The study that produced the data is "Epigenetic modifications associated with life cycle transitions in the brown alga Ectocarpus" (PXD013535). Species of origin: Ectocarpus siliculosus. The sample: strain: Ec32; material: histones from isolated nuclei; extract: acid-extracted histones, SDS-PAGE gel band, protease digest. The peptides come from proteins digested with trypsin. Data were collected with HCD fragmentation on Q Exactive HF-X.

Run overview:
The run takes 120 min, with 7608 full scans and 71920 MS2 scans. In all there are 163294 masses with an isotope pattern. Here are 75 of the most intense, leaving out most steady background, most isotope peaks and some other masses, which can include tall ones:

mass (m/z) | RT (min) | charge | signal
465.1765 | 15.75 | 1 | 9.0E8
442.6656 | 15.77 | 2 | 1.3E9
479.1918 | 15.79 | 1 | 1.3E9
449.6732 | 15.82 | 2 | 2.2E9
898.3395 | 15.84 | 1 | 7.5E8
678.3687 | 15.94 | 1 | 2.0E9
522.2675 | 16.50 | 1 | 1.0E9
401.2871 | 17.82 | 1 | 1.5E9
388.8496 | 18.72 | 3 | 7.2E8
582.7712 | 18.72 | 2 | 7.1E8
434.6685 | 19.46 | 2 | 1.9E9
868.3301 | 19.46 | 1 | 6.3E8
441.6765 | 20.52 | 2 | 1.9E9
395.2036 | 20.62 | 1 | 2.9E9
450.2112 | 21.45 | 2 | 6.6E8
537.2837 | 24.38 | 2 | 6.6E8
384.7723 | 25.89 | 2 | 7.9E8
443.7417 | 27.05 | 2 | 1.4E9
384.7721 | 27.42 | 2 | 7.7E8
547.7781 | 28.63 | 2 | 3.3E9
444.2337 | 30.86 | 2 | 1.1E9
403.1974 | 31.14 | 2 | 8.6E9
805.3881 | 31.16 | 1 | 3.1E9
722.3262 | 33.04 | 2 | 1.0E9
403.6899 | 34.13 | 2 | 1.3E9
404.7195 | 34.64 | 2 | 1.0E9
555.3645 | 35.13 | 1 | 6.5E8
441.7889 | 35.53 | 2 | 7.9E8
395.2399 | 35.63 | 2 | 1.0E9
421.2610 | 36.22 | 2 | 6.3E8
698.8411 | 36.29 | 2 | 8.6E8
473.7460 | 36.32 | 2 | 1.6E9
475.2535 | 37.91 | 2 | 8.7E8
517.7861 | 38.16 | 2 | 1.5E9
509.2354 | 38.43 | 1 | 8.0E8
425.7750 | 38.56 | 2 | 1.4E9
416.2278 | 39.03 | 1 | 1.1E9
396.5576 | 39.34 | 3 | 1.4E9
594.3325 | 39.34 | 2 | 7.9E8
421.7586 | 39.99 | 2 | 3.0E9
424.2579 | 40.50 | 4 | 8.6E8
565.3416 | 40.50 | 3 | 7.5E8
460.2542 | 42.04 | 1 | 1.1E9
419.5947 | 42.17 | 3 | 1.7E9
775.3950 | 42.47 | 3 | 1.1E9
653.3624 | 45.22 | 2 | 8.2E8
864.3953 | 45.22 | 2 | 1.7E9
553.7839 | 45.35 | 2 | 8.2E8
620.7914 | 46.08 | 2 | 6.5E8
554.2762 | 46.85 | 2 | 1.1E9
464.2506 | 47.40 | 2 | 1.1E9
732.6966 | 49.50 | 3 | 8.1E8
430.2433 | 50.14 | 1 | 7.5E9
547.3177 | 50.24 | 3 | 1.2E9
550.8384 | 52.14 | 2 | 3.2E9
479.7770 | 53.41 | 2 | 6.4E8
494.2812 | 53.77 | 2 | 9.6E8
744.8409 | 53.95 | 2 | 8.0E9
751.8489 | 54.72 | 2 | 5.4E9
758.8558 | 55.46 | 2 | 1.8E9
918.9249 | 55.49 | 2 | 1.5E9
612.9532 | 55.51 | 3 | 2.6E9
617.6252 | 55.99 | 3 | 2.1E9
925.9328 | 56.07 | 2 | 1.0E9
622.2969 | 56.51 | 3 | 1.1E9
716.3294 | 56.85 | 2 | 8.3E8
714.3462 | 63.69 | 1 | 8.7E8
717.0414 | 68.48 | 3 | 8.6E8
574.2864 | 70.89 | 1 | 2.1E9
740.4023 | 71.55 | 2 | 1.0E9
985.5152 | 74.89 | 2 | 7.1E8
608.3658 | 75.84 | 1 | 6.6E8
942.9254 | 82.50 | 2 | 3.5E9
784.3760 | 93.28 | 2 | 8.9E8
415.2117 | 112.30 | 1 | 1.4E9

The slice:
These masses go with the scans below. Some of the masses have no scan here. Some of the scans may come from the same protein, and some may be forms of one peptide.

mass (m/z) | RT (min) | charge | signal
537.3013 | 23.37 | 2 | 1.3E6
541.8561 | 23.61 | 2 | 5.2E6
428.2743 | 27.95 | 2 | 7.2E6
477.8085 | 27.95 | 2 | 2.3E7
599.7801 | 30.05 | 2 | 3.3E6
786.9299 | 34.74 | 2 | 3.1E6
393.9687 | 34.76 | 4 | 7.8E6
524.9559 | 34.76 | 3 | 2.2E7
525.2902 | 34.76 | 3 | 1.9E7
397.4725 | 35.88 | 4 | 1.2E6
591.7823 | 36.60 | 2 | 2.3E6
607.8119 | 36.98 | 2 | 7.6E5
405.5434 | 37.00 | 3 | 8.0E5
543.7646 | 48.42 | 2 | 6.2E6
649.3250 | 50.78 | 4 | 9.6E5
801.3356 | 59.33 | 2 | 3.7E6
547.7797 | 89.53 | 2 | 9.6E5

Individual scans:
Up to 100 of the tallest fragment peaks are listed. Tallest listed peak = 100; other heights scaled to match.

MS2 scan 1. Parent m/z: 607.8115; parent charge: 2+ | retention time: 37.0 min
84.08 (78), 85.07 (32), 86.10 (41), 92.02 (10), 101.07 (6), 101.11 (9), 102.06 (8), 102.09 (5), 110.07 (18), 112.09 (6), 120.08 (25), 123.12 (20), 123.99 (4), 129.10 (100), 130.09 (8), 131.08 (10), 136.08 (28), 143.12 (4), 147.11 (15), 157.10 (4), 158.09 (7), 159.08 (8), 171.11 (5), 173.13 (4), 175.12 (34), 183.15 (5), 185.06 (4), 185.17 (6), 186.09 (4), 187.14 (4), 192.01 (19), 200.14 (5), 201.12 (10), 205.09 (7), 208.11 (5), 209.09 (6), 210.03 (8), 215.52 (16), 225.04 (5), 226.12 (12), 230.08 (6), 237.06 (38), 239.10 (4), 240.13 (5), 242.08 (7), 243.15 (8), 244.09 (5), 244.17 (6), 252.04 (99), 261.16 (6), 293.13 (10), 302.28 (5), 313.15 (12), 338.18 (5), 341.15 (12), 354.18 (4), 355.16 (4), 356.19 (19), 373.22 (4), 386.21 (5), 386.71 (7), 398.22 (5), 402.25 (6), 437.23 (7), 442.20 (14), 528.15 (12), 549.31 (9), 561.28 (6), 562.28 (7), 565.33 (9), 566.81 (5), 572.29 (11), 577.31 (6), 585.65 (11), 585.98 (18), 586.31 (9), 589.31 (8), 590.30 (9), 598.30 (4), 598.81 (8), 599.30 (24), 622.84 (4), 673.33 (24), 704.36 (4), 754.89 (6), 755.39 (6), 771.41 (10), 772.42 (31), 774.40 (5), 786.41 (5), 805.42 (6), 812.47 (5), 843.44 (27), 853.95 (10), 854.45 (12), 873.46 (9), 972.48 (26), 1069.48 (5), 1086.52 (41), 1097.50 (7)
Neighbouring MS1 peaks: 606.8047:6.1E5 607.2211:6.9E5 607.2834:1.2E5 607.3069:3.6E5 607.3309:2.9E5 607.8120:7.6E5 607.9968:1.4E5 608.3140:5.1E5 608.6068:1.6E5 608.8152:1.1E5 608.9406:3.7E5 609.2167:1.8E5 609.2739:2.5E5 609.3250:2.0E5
ID: KNEGITSFYR
Confidence: 99%
Source protein: Similar to Solute carrier family 25 (Mitochondrial carrier citrate transporter), member 1 (Esi_0166_0030, D7FMB0)
Interpreted peaks: {"175.12": "y1", "338.18": "y2", "572.29": "y4", "673.33": "y5", "786.41": "y6", "843.44": "y7", "972.48": "y8", "1086.52": "y9", "243.15": "b2", "158.09": "y1-NH3", "226.12": "b2-NH3", "354.18": "b3-H2O", "355.16": "b3-NH3", "101.11": "a1", "598.81": "precursor-H2O^2+", "599.30": "precursor-NH3^2+", "84.08": "imm. K-NH3", "86.10": "imm. L/I", "102.06": "imm. E", "112.09": "imm. R-NH3", "120.08": "imm. F", "136.08": "imm. Y"}

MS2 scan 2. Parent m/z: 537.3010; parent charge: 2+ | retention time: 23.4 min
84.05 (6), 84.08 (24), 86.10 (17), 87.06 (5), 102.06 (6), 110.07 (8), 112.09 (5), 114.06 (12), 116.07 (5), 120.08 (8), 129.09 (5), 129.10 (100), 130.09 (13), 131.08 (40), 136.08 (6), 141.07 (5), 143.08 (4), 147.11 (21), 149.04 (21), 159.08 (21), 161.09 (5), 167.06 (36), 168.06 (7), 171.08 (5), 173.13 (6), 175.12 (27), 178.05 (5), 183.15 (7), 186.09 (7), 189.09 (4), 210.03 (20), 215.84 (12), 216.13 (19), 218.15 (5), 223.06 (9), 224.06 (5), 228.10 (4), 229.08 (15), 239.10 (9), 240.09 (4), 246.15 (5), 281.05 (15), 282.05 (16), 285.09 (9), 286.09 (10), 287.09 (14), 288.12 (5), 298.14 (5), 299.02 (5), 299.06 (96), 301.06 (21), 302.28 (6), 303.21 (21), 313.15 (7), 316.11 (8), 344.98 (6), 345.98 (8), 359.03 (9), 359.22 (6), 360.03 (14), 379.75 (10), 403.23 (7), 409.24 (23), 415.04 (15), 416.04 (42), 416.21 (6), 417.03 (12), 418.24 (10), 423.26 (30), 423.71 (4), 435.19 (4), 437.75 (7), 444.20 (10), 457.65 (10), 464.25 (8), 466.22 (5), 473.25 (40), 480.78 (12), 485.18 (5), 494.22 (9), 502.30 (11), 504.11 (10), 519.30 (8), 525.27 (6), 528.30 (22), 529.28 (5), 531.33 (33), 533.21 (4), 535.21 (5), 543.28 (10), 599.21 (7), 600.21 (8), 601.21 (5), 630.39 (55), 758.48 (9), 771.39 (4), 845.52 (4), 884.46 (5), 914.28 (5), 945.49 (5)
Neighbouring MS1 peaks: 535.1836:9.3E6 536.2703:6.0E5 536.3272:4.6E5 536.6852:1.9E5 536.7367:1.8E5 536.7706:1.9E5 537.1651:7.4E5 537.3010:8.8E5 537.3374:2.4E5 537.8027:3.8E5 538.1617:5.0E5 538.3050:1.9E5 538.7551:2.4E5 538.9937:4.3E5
ID: [Acetyl]-ADSKVIDRK
Confidence: 99%
Source protein: Uncharacterized protein (Esi_0220_0028, D8LIN1)
Interpreted peaks: {"147.11": "y1", "303.21": "y2", "418.24": "y3", "531.33": "y4", "630.39": "y5", "758.48": "y6", "379.75": "y6^2+", "845.52": "y7", "423.26": "y7^2+", "480.78": "y8^2+", "114.06": "b1", "229.08": "b2", "316.11": "b3", "543.28": "b5", "771.39": "b7", "464.25": "b8^2+", "129.10": "y1-H2O", "130.09": "y1-NH3", "525.27": "b5-H2O", "288.12": "a3", "528.30": "precursor-H2O^2+", "84.08": "imm. K-NH3", "86.10": "imm. L/I", "112.09": "imm. R-NH3"}

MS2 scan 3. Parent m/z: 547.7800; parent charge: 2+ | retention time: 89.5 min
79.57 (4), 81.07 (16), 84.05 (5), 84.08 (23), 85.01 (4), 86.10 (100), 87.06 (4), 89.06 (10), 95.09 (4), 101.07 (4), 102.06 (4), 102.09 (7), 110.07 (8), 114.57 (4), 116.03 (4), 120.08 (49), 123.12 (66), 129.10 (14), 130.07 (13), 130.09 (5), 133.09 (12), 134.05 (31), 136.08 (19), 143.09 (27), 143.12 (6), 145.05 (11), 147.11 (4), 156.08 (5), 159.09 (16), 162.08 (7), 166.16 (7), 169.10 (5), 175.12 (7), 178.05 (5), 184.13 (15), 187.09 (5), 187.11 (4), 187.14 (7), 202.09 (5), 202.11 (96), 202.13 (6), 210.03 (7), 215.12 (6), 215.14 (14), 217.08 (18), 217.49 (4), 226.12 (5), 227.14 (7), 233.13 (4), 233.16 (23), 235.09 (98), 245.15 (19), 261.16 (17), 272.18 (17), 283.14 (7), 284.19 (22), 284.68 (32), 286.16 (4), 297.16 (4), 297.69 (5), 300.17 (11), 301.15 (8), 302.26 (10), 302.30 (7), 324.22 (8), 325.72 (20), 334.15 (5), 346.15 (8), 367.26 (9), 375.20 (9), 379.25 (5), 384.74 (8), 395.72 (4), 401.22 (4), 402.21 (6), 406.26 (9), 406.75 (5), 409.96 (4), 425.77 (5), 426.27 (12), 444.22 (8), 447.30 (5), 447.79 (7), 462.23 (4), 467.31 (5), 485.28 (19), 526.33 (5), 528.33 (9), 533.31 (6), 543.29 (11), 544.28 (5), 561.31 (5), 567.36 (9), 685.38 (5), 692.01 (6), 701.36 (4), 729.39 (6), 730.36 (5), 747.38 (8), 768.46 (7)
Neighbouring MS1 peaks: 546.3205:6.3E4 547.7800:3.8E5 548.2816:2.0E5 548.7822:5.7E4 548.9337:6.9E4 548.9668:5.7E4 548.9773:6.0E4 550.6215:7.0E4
ID: FLNSVWITD
Confidence: 99%
Source protein: Similar to Solute carrier family 25 (Mitochondrial carrier citrate transporter), member 1 (Esi_0166_0030, D7FMB0)
Interpreted peaks: {"134.05": "y1", "235.09": "y2", "261.16": "b2", "375.20": "b3", "462.23": "b4", "561.31": "b5", "747.38": "b6", "116.03": "y1-H2O", "217.08": "y2-H2O", "444.22": "b4-H2O", "543.29": "b5-H2O", "730.36": "b6-NH3", "233.16": "a2", "533.31": "a5", "283.14": "internal NSV-H2O", "301.15": "internal NSV", "401.22": "internal WIT", "86.10": "imm. L/I", "87.06": "imm. N", "120.08": "imm. F", "159.09": "imm. W"}

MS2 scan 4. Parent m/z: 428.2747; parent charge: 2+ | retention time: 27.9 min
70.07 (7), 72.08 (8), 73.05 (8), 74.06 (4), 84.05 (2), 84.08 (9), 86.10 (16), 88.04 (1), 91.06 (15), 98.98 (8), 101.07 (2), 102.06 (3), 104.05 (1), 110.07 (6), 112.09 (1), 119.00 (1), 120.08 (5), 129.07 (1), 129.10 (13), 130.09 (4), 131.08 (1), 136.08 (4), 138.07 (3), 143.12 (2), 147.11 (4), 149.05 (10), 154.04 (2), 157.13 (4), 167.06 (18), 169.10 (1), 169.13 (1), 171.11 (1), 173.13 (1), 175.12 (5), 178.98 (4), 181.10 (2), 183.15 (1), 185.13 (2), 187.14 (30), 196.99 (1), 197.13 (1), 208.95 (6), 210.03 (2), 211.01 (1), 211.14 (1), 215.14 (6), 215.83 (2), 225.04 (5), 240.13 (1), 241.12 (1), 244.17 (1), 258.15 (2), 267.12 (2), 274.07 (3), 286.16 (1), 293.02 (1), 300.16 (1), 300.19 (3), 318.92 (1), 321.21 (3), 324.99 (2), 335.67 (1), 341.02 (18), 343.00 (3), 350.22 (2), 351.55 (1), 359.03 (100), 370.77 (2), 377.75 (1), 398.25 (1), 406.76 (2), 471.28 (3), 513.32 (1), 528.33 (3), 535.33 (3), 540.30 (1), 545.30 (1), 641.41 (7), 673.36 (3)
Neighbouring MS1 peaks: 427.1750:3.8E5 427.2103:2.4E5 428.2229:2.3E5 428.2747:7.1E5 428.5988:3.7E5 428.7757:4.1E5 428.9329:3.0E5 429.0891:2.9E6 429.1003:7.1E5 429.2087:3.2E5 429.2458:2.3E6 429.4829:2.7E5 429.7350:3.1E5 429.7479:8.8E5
ID: TILQRPK
Confidence: 70%
Source protein: Uncharacterized protein (Esi_0220_0028, D8LIN1), if the peptide is right
Interpreted peaks: {"147.11": "y1", "244.17": "y2", "528.33": "y4", "641.41": "y5", "321.21": "y5^2+", "377.75": "y6^2+", "215.14": "b2", "129.10": "y1-H2O", "130.09": "y1-NH3", "197.13": "b2-H2O", "74.06": "a1", "187.14": "a2", "398.25": "internal LQR", "70.07": "imm. P", "84.05": "imm. Q-NH3", "84.08": "imm. K-NH3", "86.10": "imm. L/I", "101.07": "imm. Q", "112.09": "imm. R-NH3"}

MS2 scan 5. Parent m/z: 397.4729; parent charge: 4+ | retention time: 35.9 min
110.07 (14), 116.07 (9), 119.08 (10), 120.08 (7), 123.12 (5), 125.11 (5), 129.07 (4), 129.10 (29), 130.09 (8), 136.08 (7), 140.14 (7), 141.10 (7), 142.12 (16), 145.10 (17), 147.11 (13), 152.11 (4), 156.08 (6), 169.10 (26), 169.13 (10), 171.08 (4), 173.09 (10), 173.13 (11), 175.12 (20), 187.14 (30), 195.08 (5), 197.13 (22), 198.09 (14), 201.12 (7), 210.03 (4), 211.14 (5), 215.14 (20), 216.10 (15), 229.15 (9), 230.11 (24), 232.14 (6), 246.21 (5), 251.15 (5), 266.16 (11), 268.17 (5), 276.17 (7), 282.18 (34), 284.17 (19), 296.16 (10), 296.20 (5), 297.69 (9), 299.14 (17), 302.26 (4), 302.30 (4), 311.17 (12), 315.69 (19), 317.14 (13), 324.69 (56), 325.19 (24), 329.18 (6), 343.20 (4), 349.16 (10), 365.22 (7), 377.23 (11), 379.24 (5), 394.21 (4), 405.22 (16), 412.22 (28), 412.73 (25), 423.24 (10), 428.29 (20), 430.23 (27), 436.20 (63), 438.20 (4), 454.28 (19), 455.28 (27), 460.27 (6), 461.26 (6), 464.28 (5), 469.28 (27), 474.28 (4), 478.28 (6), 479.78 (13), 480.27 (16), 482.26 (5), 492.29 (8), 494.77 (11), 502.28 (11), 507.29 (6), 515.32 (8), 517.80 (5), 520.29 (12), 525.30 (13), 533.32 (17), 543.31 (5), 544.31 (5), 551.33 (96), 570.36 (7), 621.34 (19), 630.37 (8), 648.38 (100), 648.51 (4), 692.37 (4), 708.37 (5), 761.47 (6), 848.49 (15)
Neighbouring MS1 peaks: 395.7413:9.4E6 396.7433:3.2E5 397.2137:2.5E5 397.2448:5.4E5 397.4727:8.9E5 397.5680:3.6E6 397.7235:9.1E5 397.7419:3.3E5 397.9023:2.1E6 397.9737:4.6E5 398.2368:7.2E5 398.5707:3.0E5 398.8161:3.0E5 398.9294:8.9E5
ID: ELKEVSRLPVSC[Carbamidomethyl]R[Methyl]
Confidence: 40%
Source protein: Uncharacterized protein (Esi_0220_0028, D8LIN1), if the peptide is right
Interpreted peaks: {"349.16": "y2", "436.20": "y3", "494.77": "y8^2+", "544.31": "y9^2+", "478.28": "b8^2+", "482.26": "b4-H2O", "412.73": "b7-H2O^2+", "469.28": "b8-H2O^2+", "517.80": "b9-H2O^2+"}
Looks chimeric with: LTQSLPPGLHK/3 at m/z 397.57, with y1 147.11, y2 284.17, b3 343.20, b4 430.23, y4 454.28, b5 543.31, y5 551.33, y6 648.38, y7 761.47, y8 848.49

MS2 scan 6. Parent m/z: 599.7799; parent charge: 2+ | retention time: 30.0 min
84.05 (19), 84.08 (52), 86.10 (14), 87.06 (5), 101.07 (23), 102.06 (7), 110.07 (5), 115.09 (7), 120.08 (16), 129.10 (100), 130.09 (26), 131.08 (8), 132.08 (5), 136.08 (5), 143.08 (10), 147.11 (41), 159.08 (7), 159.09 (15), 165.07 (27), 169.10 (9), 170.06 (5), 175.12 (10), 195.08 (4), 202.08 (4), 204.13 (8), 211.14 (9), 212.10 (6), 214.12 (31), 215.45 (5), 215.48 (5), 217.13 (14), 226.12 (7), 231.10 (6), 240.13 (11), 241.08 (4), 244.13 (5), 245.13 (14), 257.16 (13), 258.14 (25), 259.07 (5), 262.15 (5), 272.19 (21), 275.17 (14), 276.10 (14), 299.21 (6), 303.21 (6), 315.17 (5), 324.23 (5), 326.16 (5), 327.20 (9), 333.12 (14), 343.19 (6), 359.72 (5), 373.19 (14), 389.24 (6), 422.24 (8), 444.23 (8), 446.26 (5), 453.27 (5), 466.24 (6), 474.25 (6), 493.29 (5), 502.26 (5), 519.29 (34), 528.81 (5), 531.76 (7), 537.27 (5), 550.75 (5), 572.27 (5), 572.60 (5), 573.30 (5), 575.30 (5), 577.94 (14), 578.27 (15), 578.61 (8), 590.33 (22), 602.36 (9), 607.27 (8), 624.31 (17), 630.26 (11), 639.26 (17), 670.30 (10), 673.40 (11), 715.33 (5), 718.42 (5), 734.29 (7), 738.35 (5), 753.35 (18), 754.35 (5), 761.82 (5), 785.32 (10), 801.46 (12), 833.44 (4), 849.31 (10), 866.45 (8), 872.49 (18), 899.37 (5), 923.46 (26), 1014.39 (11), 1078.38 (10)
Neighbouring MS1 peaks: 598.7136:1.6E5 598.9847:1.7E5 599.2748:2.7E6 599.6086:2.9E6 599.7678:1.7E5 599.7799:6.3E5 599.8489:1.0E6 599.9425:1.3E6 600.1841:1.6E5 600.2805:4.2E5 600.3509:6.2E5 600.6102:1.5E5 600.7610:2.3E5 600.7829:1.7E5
ID: M[Oxidation]QGLESAQYR
Confidence: 90%
Source protein: Similar to Solute carrier family 25 (Mitochondrial carrier citrate transporter), member 1 (Esi_0166_0030, D7FMB0)
Interpreted peaks: {"175.12": "y1", "466.24": "y3", "537.27": "y4", "624.31": "y5", "753.35": "y6", "923.46": "y8", "276.10": "b2", "333.12": "b3", "212.10": "b2-CH4SO", "259.07": "b2-NH3", "84.05": "imm. E-H2O", "86.10": "imm. L/I", "101.07": "imm. Q", "102.06": "imm. E", "136.08": "imm. Y"}
Looks chimeric with: WREM[Oxidation]DDNDKAPFQK/3 at m/z 599.27, with y1 147.11, y2 275.17, b2 343.19, y3 422.24, y4 519.29, y5 590.33, y6 718.42, b6 849.31, b8 1078.38

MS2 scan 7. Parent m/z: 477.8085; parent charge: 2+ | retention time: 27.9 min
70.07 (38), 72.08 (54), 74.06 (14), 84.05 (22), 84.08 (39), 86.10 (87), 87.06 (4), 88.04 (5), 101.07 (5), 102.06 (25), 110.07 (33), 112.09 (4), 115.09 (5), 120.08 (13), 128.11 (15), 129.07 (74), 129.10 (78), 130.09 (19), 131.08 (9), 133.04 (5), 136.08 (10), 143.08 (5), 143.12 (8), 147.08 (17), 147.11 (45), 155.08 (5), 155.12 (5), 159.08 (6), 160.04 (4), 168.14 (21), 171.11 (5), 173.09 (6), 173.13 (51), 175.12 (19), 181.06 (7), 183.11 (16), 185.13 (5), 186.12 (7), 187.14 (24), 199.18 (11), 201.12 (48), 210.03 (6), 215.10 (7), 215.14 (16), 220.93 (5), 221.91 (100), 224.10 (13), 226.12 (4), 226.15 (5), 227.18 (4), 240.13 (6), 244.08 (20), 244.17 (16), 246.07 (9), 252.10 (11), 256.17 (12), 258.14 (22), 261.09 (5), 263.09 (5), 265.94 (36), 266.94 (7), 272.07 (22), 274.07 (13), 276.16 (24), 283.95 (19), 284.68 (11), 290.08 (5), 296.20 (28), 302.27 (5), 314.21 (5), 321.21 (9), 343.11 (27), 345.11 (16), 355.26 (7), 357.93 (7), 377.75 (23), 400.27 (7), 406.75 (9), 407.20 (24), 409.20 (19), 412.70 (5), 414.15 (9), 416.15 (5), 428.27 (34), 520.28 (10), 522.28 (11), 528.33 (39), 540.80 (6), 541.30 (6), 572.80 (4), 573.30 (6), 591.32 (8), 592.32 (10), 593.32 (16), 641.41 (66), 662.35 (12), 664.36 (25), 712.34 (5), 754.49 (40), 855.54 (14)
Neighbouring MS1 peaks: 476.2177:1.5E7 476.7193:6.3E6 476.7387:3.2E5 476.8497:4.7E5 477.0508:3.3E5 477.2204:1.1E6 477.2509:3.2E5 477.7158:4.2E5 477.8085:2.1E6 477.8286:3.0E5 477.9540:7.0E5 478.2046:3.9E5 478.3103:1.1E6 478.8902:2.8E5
ID: VTILQRPK
Confidence: 99%
Source protein: Uncharacterized protein (Esi_0220_0028, D8LIN1)
Interpreted peaks: {"147.11": "y1", "244.17": "y2", "400.27": "y3", "528.33": "y4", "641.41": "y5", "321.21": "y5^2+", "754.49": "y6", "377.75": "y6^2+", "855.54": "y7", "428.27": "y7^2+", "201.12": "b2", "314.21": "b3", "129.10": "y1-H2O", "130.09": "y1-NH3", "226.15": "y2-H2O", "183.11": "b2-H2O", "296.20": "b3-H2O", "173.13": "a2", "70.07": "imm. P", "72.08": "imm. V", "74.06": "imm. T", "84.05": "imm. Q-NH3", "84.08": "imm. K-NH3", "86.10": "imm. L/I", "101.07": "imm. Q", "112.09": "imm. R-NH3"}

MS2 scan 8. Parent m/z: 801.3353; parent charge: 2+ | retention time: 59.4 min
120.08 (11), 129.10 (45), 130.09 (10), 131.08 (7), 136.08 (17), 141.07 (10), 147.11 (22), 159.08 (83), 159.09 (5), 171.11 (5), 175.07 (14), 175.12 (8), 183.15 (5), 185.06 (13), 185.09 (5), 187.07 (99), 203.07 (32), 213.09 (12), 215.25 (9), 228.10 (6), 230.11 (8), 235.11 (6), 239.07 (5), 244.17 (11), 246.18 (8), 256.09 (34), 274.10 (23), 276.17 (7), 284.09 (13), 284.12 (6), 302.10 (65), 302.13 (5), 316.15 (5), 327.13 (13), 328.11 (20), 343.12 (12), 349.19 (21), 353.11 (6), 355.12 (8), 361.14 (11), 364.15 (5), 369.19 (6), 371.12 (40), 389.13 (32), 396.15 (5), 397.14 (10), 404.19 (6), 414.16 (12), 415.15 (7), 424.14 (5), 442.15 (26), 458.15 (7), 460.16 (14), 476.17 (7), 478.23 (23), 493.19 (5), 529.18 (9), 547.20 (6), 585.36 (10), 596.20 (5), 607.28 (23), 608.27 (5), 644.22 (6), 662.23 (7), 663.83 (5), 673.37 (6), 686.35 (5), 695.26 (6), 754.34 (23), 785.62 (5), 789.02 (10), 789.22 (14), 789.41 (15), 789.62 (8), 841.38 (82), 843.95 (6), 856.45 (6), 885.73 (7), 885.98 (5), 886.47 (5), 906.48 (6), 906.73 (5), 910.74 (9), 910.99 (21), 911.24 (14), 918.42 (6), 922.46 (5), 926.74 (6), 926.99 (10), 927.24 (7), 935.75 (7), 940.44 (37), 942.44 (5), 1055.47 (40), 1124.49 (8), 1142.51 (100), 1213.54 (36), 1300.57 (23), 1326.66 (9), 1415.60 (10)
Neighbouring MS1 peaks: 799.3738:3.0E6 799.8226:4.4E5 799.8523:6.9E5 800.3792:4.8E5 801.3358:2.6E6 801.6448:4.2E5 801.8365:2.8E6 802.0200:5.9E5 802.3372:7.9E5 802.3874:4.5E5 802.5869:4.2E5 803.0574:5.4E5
ID: DADSASDVSFEECVK
Confidence: 99%
Source protein: Uncharacterized protein (Esi_0220_0028, D8LIN1)
Interpreted peaks: {"147.11": "y1", "246.18": "y2", "349.19": "y3", "478.23": "y4", "607.28": "y5", "754.34": "y6", "841.38": "y7", "940.44": "y8", "1055.47": "y9", "1142.51": "y10", "1213.54": "y11", "1300.57": "y12", "1415.60": "y13", "187.07": "b2", "302.10": "b3", "389.13": "b4", "547.20": "b6", "662.23": "b7", "129.10": "y1-H2O", "130.09": "y1-NH3", "1124.49": "y10-H2O", "284.09": "b3-H2O", "371.12": "b4-H2O", "442.15": "b5-H2O", "529.18": "b6-H2O", "644.22": "b7-H2O", "159.08": "a2", "274.10": "a3", "361.14": "a4", "175.07": "internal DS-CO", "185.06": "internal DS-H2O", "203.07": "internal DS", "235.11": "internal SF", "284.12": "internal SDV-H2O", "302.13": "internal SDV", "364.15": "internal SFE", "120.08": "imm. F"}

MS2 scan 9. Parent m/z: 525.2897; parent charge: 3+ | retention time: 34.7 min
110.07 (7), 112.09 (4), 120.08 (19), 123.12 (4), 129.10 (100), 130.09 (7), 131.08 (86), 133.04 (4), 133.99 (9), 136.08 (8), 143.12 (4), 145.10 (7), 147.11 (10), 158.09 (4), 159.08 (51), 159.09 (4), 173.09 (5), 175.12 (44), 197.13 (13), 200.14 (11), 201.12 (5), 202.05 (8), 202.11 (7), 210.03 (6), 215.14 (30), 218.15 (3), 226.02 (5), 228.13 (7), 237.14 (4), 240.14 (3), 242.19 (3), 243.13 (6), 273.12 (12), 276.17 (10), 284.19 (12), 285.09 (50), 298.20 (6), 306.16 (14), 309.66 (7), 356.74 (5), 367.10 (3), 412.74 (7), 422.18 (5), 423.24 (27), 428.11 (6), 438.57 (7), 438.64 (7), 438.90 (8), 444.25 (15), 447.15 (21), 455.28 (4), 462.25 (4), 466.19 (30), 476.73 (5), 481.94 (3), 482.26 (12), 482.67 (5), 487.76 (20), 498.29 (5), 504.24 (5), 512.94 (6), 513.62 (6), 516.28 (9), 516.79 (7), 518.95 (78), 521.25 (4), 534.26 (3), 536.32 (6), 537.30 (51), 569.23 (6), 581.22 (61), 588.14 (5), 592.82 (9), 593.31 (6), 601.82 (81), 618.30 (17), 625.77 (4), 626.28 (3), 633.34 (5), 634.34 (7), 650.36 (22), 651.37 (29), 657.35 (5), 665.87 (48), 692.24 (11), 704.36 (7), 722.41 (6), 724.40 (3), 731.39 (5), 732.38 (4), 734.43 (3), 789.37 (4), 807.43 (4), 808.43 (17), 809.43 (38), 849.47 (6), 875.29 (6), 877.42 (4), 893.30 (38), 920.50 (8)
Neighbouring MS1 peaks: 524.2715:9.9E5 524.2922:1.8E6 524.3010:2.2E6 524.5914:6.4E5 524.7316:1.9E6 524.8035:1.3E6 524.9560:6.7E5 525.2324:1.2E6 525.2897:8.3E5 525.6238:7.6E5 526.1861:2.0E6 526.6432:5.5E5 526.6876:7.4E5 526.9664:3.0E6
ID: ELKEVSRLPVSC[Carbamidomethyl]R with an M+1 precursor
Confidence: 99%
Source protein: Uncharacterized protein (Esi_0220_0028, D8LIN1)
Interpreted peaks: {"175.12": "y1", "422.18": "y3", "521.25": "y4", "618.30": "y5", "309.66": "y5^2+", "731.39": "y6", "444.25": "y7^2+", "487.76": "y8^2+", "537.30": "y9^2+", "601.82": "y10^2+", "665.87": "y11^2+", "722.41": "y12^2+", "481.94": "y12^3+", "243.13": "b2", "158.09": "y1-NH3", "592.82": "y10-H2O^2+", "593.31": "y10-NH3^2+", "657.35": "y11-NH3^2+", "482.26": "b4-H2O", "412.74": "b7-H2O^2+", "215.14": "a2", "518.95": "precursor-H2O^3+", "112.09": "imm. R-NH3", "133.04": "imm. C(cam)"}

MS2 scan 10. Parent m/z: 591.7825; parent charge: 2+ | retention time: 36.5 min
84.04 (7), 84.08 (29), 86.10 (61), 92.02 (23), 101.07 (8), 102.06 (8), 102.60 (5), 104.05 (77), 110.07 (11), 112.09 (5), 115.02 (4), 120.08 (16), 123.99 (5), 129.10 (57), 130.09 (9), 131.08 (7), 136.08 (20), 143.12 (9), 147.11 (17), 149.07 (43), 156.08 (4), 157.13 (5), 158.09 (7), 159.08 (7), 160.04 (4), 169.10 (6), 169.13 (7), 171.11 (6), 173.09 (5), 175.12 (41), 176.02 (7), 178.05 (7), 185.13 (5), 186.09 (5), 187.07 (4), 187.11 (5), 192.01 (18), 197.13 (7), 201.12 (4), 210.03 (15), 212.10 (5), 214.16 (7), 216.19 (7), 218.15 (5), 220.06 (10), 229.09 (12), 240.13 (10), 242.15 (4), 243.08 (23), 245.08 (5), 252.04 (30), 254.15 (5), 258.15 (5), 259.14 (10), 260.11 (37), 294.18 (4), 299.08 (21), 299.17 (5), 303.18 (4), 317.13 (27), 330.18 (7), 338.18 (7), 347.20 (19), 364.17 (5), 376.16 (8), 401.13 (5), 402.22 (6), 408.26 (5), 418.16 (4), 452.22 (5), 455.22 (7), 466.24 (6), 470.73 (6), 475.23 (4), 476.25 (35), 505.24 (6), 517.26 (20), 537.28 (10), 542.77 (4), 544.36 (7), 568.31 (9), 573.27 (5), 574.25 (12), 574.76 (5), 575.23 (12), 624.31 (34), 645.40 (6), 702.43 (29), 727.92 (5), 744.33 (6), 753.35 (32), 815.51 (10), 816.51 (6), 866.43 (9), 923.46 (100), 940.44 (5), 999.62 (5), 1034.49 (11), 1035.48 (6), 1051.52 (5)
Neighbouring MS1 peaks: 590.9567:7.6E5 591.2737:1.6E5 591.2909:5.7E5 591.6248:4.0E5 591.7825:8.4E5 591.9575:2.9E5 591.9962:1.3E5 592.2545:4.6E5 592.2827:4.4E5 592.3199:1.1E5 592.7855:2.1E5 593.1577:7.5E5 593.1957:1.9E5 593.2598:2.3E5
Relative to scan 6, the neutral mass is about 15.99 Da lighter. The peaks in common include scan 6's y1, y3, y4, y5, y6 and y8. Shifted by that mass: that scan's b2 to 260.11, b3 to 317.13.
ID: MQGLESAQYR
Confidence: 99%
Source protein: Similar to Solute carrier family 25 (Mitochondrial carrier citrate transporter), member 1 (Esi_0166_0030, D7FMB0)
Interpreted peaks: {"175.12": "y1", "338.18": "y2", "466.24": "y3", "537.28": "y4", "624.31": "y5", "753.35": "y6", "866.43": "y7", "923.46": "y8", "1051.52": "y9", "260.11": "b2", "317.13": "b3", "158.09": "y1-NH3", "1034.49": "y9-NH3", "517.26": "y9-H2O^2+", "243.08": "b2-NH3", "131.08": "internal SA-CO", "143.12": "internal GL-CO", "159.08": "internal SA", "171.11": "internal GL", "186.09": "internal QG", "299.17": "internal QGL", "84.04": "imm. E-H2O", "86.10": "imm. L/I", "101.07": "imm. Q", "102.06": "imm. E", "104.05": "imm. M", "112.09": "imm. R-NH3", "136.08": "imm. Y"}

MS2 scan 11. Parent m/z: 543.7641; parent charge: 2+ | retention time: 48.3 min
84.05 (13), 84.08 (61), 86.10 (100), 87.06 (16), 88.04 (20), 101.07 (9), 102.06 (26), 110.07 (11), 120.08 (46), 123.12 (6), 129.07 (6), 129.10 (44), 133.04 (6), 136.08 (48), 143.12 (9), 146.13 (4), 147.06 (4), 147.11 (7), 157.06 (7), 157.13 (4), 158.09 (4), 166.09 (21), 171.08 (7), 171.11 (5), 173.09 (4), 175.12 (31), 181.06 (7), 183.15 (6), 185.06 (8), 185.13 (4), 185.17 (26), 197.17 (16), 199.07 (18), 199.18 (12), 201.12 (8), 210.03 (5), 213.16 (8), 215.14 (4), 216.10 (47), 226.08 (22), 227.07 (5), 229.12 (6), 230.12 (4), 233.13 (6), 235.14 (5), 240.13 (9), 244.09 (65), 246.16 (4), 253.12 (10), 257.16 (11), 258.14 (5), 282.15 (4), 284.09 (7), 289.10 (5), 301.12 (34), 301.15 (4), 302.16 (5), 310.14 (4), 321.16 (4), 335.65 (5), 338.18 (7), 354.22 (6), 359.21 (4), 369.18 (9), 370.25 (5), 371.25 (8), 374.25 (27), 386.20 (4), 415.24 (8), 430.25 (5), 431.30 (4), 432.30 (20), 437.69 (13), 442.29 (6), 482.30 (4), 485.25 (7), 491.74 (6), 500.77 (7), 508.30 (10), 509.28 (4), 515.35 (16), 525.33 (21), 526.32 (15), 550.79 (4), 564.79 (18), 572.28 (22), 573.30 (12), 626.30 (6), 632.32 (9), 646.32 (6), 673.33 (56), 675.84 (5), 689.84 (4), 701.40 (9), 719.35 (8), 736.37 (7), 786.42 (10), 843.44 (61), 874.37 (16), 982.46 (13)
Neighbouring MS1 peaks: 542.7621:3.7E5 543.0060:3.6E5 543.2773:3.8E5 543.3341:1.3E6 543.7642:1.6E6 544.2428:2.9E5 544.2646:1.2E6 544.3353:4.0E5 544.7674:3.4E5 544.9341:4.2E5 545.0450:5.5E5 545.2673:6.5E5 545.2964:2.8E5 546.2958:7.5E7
Compared with scan 1, the neutral mass is about 128.09 Da lighter. The peaks in common include that scan's y1, y2, y4, y5, y6 and y7.
ID: NEGITSFYR
Confidence: 99%
Source protein: Similar to Solute carrier family 25 (Mitochondrial carrier citrate transporter), member 1 (Esi_0166_0030, D7FMB0)
Interpreted peaks: {"175.12": "y1", "338.18": "y2", "485.25": "y3", "572.28": "y4", "673.33": "y5", "786.42": "y6", "843.44": "y7", "244.09": "b2", "301.12": "b3", "158.09": "y1-NH3", "321.16": "y2-NH3", "226.08": "b2-H2O", "227.07": "b2-NH3", "284.09": "b3-NH3", "87.06": "a1", "216.10": "a2", "143.12": "internal GI-CO", "171.11": "internal GI", "215.14": "internal IT", "84.05": "imm. E-H2O", "86.10": "imm. L/I", "102.06": "imm. E", "120.08": "imm. F", "136.08": "imm. Y"}

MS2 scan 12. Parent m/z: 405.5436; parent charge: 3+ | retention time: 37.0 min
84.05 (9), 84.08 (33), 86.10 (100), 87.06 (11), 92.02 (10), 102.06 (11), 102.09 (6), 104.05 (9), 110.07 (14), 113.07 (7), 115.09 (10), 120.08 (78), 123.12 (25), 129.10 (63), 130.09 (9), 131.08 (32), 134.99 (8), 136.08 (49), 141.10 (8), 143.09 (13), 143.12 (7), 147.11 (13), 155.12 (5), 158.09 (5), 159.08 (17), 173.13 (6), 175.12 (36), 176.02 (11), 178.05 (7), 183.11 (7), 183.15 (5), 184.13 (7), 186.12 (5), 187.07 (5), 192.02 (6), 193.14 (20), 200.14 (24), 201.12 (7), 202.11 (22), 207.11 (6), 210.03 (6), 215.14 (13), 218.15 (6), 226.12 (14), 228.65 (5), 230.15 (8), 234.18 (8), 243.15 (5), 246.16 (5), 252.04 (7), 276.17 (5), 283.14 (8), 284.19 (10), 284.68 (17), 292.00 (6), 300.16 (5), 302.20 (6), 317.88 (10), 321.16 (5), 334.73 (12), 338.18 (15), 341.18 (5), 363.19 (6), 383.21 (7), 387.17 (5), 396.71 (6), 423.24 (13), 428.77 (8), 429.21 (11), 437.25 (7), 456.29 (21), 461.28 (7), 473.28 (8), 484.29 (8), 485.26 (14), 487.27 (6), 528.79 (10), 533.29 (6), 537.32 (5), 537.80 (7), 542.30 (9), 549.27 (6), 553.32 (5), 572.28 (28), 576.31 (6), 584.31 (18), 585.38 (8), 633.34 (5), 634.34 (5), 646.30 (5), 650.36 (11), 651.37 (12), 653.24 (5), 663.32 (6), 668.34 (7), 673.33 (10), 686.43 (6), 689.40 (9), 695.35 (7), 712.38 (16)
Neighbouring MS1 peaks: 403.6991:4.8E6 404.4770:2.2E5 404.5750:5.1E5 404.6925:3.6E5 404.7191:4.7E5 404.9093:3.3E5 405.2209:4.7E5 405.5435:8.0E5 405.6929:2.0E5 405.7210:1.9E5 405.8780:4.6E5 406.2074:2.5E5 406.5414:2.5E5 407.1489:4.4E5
Same neutral mass as scan 1, at another charge and at about the same time. Shared peaks include that scan's b2, y1, y2, y4 and y5.
ID: KNEGITSFYR
Confidence: 99%
Source protein: Similar to Solute carrier family 25 (Mitochondrial carrier citrate transporter), member 1 (Esi_0166_0030, D7FMB0)
Interpreted peaks: {"175.12": "y1", "338.18": "y2", "485.26": "y3", "572.28": "y4", "673.33": "y5", "243.15": "b2", "429.21": "b4", "542.30": "b5", "158.09": "y1-NH3", "321.16": "y2-NH3", "226.12": "b2-NH3", "113.07": "b2-H2O^2+", "300.16": "internal EGI", "84.05": "imm. E-H2O", "84.08": "imm. K-NH3", "86.10": "imm. L/I", "87.06": "imm. N", "102.06": "imm. E", "120.08": "imm. F", "136.08": "imm. Y"}

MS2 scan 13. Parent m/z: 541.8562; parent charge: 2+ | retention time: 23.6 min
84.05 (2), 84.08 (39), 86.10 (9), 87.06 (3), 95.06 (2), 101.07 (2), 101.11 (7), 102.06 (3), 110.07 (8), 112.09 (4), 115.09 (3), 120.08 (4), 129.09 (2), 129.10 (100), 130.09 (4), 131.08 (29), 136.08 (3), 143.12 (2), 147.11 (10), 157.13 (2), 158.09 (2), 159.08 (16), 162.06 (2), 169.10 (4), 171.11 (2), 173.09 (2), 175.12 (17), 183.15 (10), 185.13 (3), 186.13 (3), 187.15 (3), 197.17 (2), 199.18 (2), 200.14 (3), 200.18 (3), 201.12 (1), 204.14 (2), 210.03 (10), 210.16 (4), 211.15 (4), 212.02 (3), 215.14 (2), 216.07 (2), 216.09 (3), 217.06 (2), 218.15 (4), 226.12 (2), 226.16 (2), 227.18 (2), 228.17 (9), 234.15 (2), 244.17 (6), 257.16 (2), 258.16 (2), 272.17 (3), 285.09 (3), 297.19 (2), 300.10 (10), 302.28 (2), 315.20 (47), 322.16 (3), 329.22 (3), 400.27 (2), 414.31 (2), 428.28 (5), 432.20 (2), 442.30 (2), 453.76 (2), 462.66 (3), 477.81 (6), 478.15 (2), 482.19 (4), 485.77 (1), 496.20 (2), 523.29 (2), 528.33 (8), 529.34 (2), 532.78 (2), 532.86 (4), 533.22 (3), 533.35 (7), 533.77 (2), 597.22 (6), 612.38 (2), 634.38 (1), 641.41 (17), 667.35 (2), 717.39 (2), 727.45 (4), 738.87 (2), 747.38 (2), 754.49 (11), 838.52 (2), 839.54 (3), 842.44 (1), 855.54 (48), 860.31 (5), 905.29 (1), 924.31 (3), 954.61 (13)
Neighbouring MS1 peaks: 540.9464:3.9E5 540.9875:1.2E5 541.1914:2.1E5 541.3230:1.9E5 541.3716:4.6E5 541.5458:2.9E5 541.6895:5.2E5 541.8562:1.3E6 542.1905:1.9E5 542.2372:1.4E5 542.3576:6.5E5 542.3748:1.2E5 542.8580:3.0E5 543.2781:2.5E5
Relative to scan 7, the neutral mass is about 128.10 Da heavier. Shared peaks include scan 7's y1, y2, y3, y4, y5, y6, y7 and y7^2+. Moved by the same mass: scan 7's b2 to 329.22 (b3 here), b3 to 442.30 (b4 here).
ID: KVTILQRPK
Confidence: 99%
Source protein: Uncharacterized protein (Esi_0220_0028, D8LIN1)
Interpreted peaks: {"147.11": "y1", "244.17": "y2", "400.27": "y3", "528.33": "y4", "641.41": "y5", "754.49": "y6", "855.54": "y7", "428.28": "y7^2+", "954.61": "y8", "477.81": "y8^2+", "228.17": "b2", "329.22": "b3", "442.30": "b4", "839.54": "b7", "129.10": "y1-H2O", "130.09": "y1-NH3", "226.16": "y2-H2O", "838.52": "y7-NH3", "210.16": "b2-H2O", "211.15": "b2-NH3", "101.11": "a1", "200.18": "a2", "414.31": "a4", "532.86": "precursor-H2O^2+", "533.35": "precursor-NH3^2+", "84.05": "imm. Q-NH3", "84.08": "imm. K-NH3", "86.10": "imm. L/I", "101.07": "imm. Q", "112.09": "imm. R-NH3"}

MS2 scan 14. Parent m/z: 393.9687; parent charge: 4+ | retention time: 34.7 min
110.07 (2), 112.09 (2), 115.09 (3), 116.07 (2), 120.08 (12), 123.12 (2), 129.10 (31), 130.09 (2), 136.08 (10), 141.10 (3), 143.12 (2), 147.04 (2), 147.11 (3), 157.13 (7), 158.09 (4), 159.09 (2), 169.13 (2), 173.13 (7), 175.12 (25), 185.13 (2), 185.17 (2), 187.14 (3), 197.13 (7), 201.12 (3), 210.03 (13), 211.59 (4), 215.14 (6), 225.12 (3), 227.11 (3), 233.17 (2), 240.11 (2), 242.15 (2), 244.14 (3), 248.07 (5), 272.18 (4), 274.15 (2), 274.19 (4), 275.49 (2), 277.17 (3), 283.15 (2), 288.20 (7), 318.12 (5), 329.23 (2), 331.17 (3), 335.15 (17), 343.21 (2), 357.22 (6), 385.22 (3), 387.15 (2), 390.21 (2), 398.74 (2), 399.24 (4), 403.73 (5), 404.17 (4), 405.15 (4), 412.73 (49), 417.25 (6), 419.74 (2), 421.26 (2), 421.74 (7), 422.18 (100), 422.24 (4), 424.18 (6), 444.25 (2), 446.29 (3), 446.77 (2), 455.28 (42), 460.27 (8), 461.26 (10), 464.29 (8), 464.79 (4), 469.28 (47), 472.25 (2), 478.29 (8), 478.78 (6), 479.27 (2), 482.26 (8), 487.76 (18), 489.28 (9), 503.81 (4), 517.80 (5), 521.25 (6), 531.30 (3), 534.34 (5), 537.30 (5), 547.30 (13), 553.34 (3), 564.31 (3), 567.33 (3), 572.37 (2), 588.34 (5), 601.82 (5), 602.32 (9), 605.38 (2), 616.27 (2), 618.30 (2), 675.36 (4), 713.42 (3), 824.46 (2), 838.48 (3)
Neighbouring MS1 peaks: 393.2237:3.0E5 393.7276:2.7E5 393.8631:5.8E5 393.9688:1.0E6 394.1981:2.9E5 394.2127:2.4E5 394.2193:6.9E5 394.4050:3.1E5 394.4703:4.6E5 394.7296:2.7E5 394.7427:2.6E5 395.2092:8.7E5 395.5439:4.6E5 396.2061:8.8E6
ID: ELKEVSRLPVSC[Carbamidomethyl]R
Confidence: 99%
Source protein: Uncharacterized protein (Esi_0220_0028, D8LIN1)
Interpreted peaks: {"175.12": "y1", "335.15": "y2", "422.18": "y3", "211.59": "y3^2+", "521.25": "y4", "618.30": "y5", "444.25": "y7^2+", "487.76": "y8^2+", "537.30": "y9^2+", "601.82": "y10^2+", "421.74": "b7^2+", "478.29": "b8^2+", "158.09": "y1-NH3", "318.12": "y2-NH3", "404.17": "y3-H2O", "405.15": "y3-NH3", "225.12": "b2-H2O", "482.26": "b4-H2O", "824.46": "b7-H2O", "412.73": "b7-H2O^2+", "469.28": "b8-H2O^2+", "517.80": "b9-H2O^2+", "567.33": "b10-H2O^2+", "215.14": "a2", "169.13": "internal PV-CO", "197.13": "internal PV", "244.14": "internal SR", "248.07": "internal SC[Carbamidomethyl]", "472.25": "internal EVSR", "112.09": "imm. R-NH3"}

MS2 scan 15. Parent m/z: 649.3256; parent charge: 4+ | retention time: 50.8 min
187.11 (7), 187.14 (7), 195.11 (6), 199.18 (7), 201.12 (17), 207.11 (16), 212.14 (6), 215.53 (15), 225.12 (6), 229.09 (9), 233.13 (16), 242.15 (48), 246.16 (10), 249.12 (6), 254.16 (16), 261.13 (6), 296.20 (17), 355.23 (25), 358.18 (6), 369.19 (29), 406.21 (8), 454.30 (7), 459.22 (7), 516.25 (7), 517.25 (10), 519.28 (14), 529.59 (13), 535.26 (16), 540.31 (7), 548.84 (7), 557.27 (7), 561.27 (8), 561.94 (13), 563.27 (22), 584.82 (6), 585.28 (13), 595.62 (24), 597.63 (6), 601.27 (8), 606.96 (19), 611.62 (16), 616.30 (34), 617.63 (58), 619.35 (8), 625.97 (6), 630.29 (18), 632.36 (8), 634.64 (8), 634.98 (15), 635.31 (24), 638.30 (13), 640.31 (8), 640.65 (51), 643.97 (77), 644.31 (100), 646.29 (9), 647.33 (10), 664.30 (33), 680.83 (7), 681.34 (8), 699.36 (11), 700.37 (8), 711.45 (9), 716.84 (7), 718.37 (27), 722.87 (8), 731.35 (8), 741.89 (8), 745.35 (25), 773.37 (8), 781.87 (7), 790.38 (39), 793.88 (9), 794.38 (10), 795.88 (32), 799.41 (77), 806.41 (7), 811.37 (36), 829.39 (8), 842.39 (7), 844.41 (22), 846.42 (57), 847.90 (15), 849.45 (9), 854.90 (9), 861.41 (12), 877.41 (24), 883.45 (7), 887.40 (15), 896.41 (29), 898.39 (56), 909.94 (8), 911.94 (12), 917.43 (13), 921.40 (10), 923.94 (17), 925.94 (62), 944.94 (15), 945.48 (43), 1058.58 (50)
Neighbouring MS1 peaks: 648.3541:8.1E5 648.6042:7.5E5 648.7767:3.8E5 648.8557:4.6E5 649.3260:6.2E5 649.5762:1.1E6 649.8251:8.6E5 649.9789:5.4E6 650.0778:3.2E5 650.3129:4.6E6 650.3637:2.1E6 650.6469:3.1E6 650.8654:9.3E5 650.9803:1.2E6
ID: VTILQRPKDADSASDVSFEEC[Carbamidomethyl]VK
Confidence: 90%
Source protein: Uncharacterized protein (Esi_0220_0028, D8LIN1)
Interpreted peaks: {"406.21": "y3", "535.26": "y4", "664.30": "y5", "811.37": "y6", "898.39": "y7", "201.12": "b2", "711.45": "b6", "619.35": "b11^2+", "741.89": "b14^2+", "799.41": "b15^2+", "517.25": "y4-H2O", "646.29": "y5-H2O", "296.20": "b3-H2O", "883.45": "b17-H2O^2+"}

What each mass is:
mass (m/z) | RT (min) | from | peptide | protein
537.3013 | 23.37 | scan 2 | [Acetyl]-ADSKVIDRK | Uncharacterized protein (D8LIN1)
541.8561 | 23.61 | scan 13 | KVTILQRPK | Uncharacterized protein (D8LIN1)
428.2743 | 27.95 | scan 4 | TILQRPK (uncertain) | Uncharacterized protein (D8LIN1), if the peptide is right
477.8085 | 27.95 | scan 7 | VTILQRPK | Uncharacterized protein (D8LIN1)
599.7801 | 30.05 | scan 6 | M[Oxidation]QGLESAQYR | Similar to Solute carrier family 25 (Mitochondrial carrier citrate transporter), member 1 (D7FMB0)
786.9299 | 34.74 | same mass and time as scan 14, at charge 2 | ELKEVSRLPVSC[Carbamidomethyl]R | Uncharacterized protein (D8LIN1)
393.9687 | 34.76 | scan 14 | ELKEVSRLPVSC[Carbamidomethyl]R | Uncharacterized protein (D8LIN1)
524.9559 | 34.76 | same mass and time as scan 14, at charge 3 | ELKEVSRLPVSC[Carbamidomethyl]R | Uncharacterized protein (D8LIN1)
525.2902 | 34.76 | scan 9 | ELKEVSRLPVSC[Carbamidomethyl]R with an M+1 precursor | Uncharacterized protein (D8LIN1)
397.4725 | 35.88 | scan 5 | ELKEVSRLPVSC[Carbamidomethyl]R[Methyl] (only a guess) | Uncharacterized protein (D8LIN1), if the peptide is right
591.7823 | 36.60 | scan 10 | MQGLESAQYR | Similar to Solute carrier family 25 (Mitochondrial carrier citrate transporter), member 1 (D7FMB0)
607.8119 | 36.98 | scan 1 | KNEGITSFYR | Similar to Solute carrier family 25 (Mitochondrial carrier citrate transporter), member 1 (D7FMB0)
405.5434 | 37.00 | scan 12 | KNEGITSFYR | Similar to Solute carrier family 25 (Mitochondrial carrier citrate transporter), member 1 (D7FMB0)
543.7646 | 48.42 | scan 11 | NEGITSFYR | Similar to Solute carrier family 25 (Mitochondrial carrier citrate transporter), member 1 (D7FMB0)
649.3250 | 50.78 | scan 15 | VTILQRPKDADSASDVSFEEC[Carbamidomethyl]VK | Uncharacterized protein (D8LIN1)
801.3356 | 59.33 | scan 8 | DADSASDVSFEECVK | Uncharacterized protein (D8LIN1)
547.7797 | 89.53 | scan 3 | FLNSVWITD | Similar to Solute carrier family 25 (Mitochondrial carrier citrate transporter), member 1 (D7FMB0)

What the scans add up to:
- Scans 1, 3, 6, 10, 11 and 12: 4 peptides of Similar to Solute carrier family 25 (Mitochondrial carrier citrate transporter), member 1 (Esi_0166_0030, D7FMB0). These scans cover residues 229-238, 249-258 and 284-292 of its 292 residues.
- Scans 2, 7, 8, 9, 13, 14 and 15: 6 peptides of Uncharacterized protein (Esi_0220_0028, D8LIN1). These scans cover residues 2-33 and 37-49 of its 107 residues. Scans 4 and 5 may belong here too.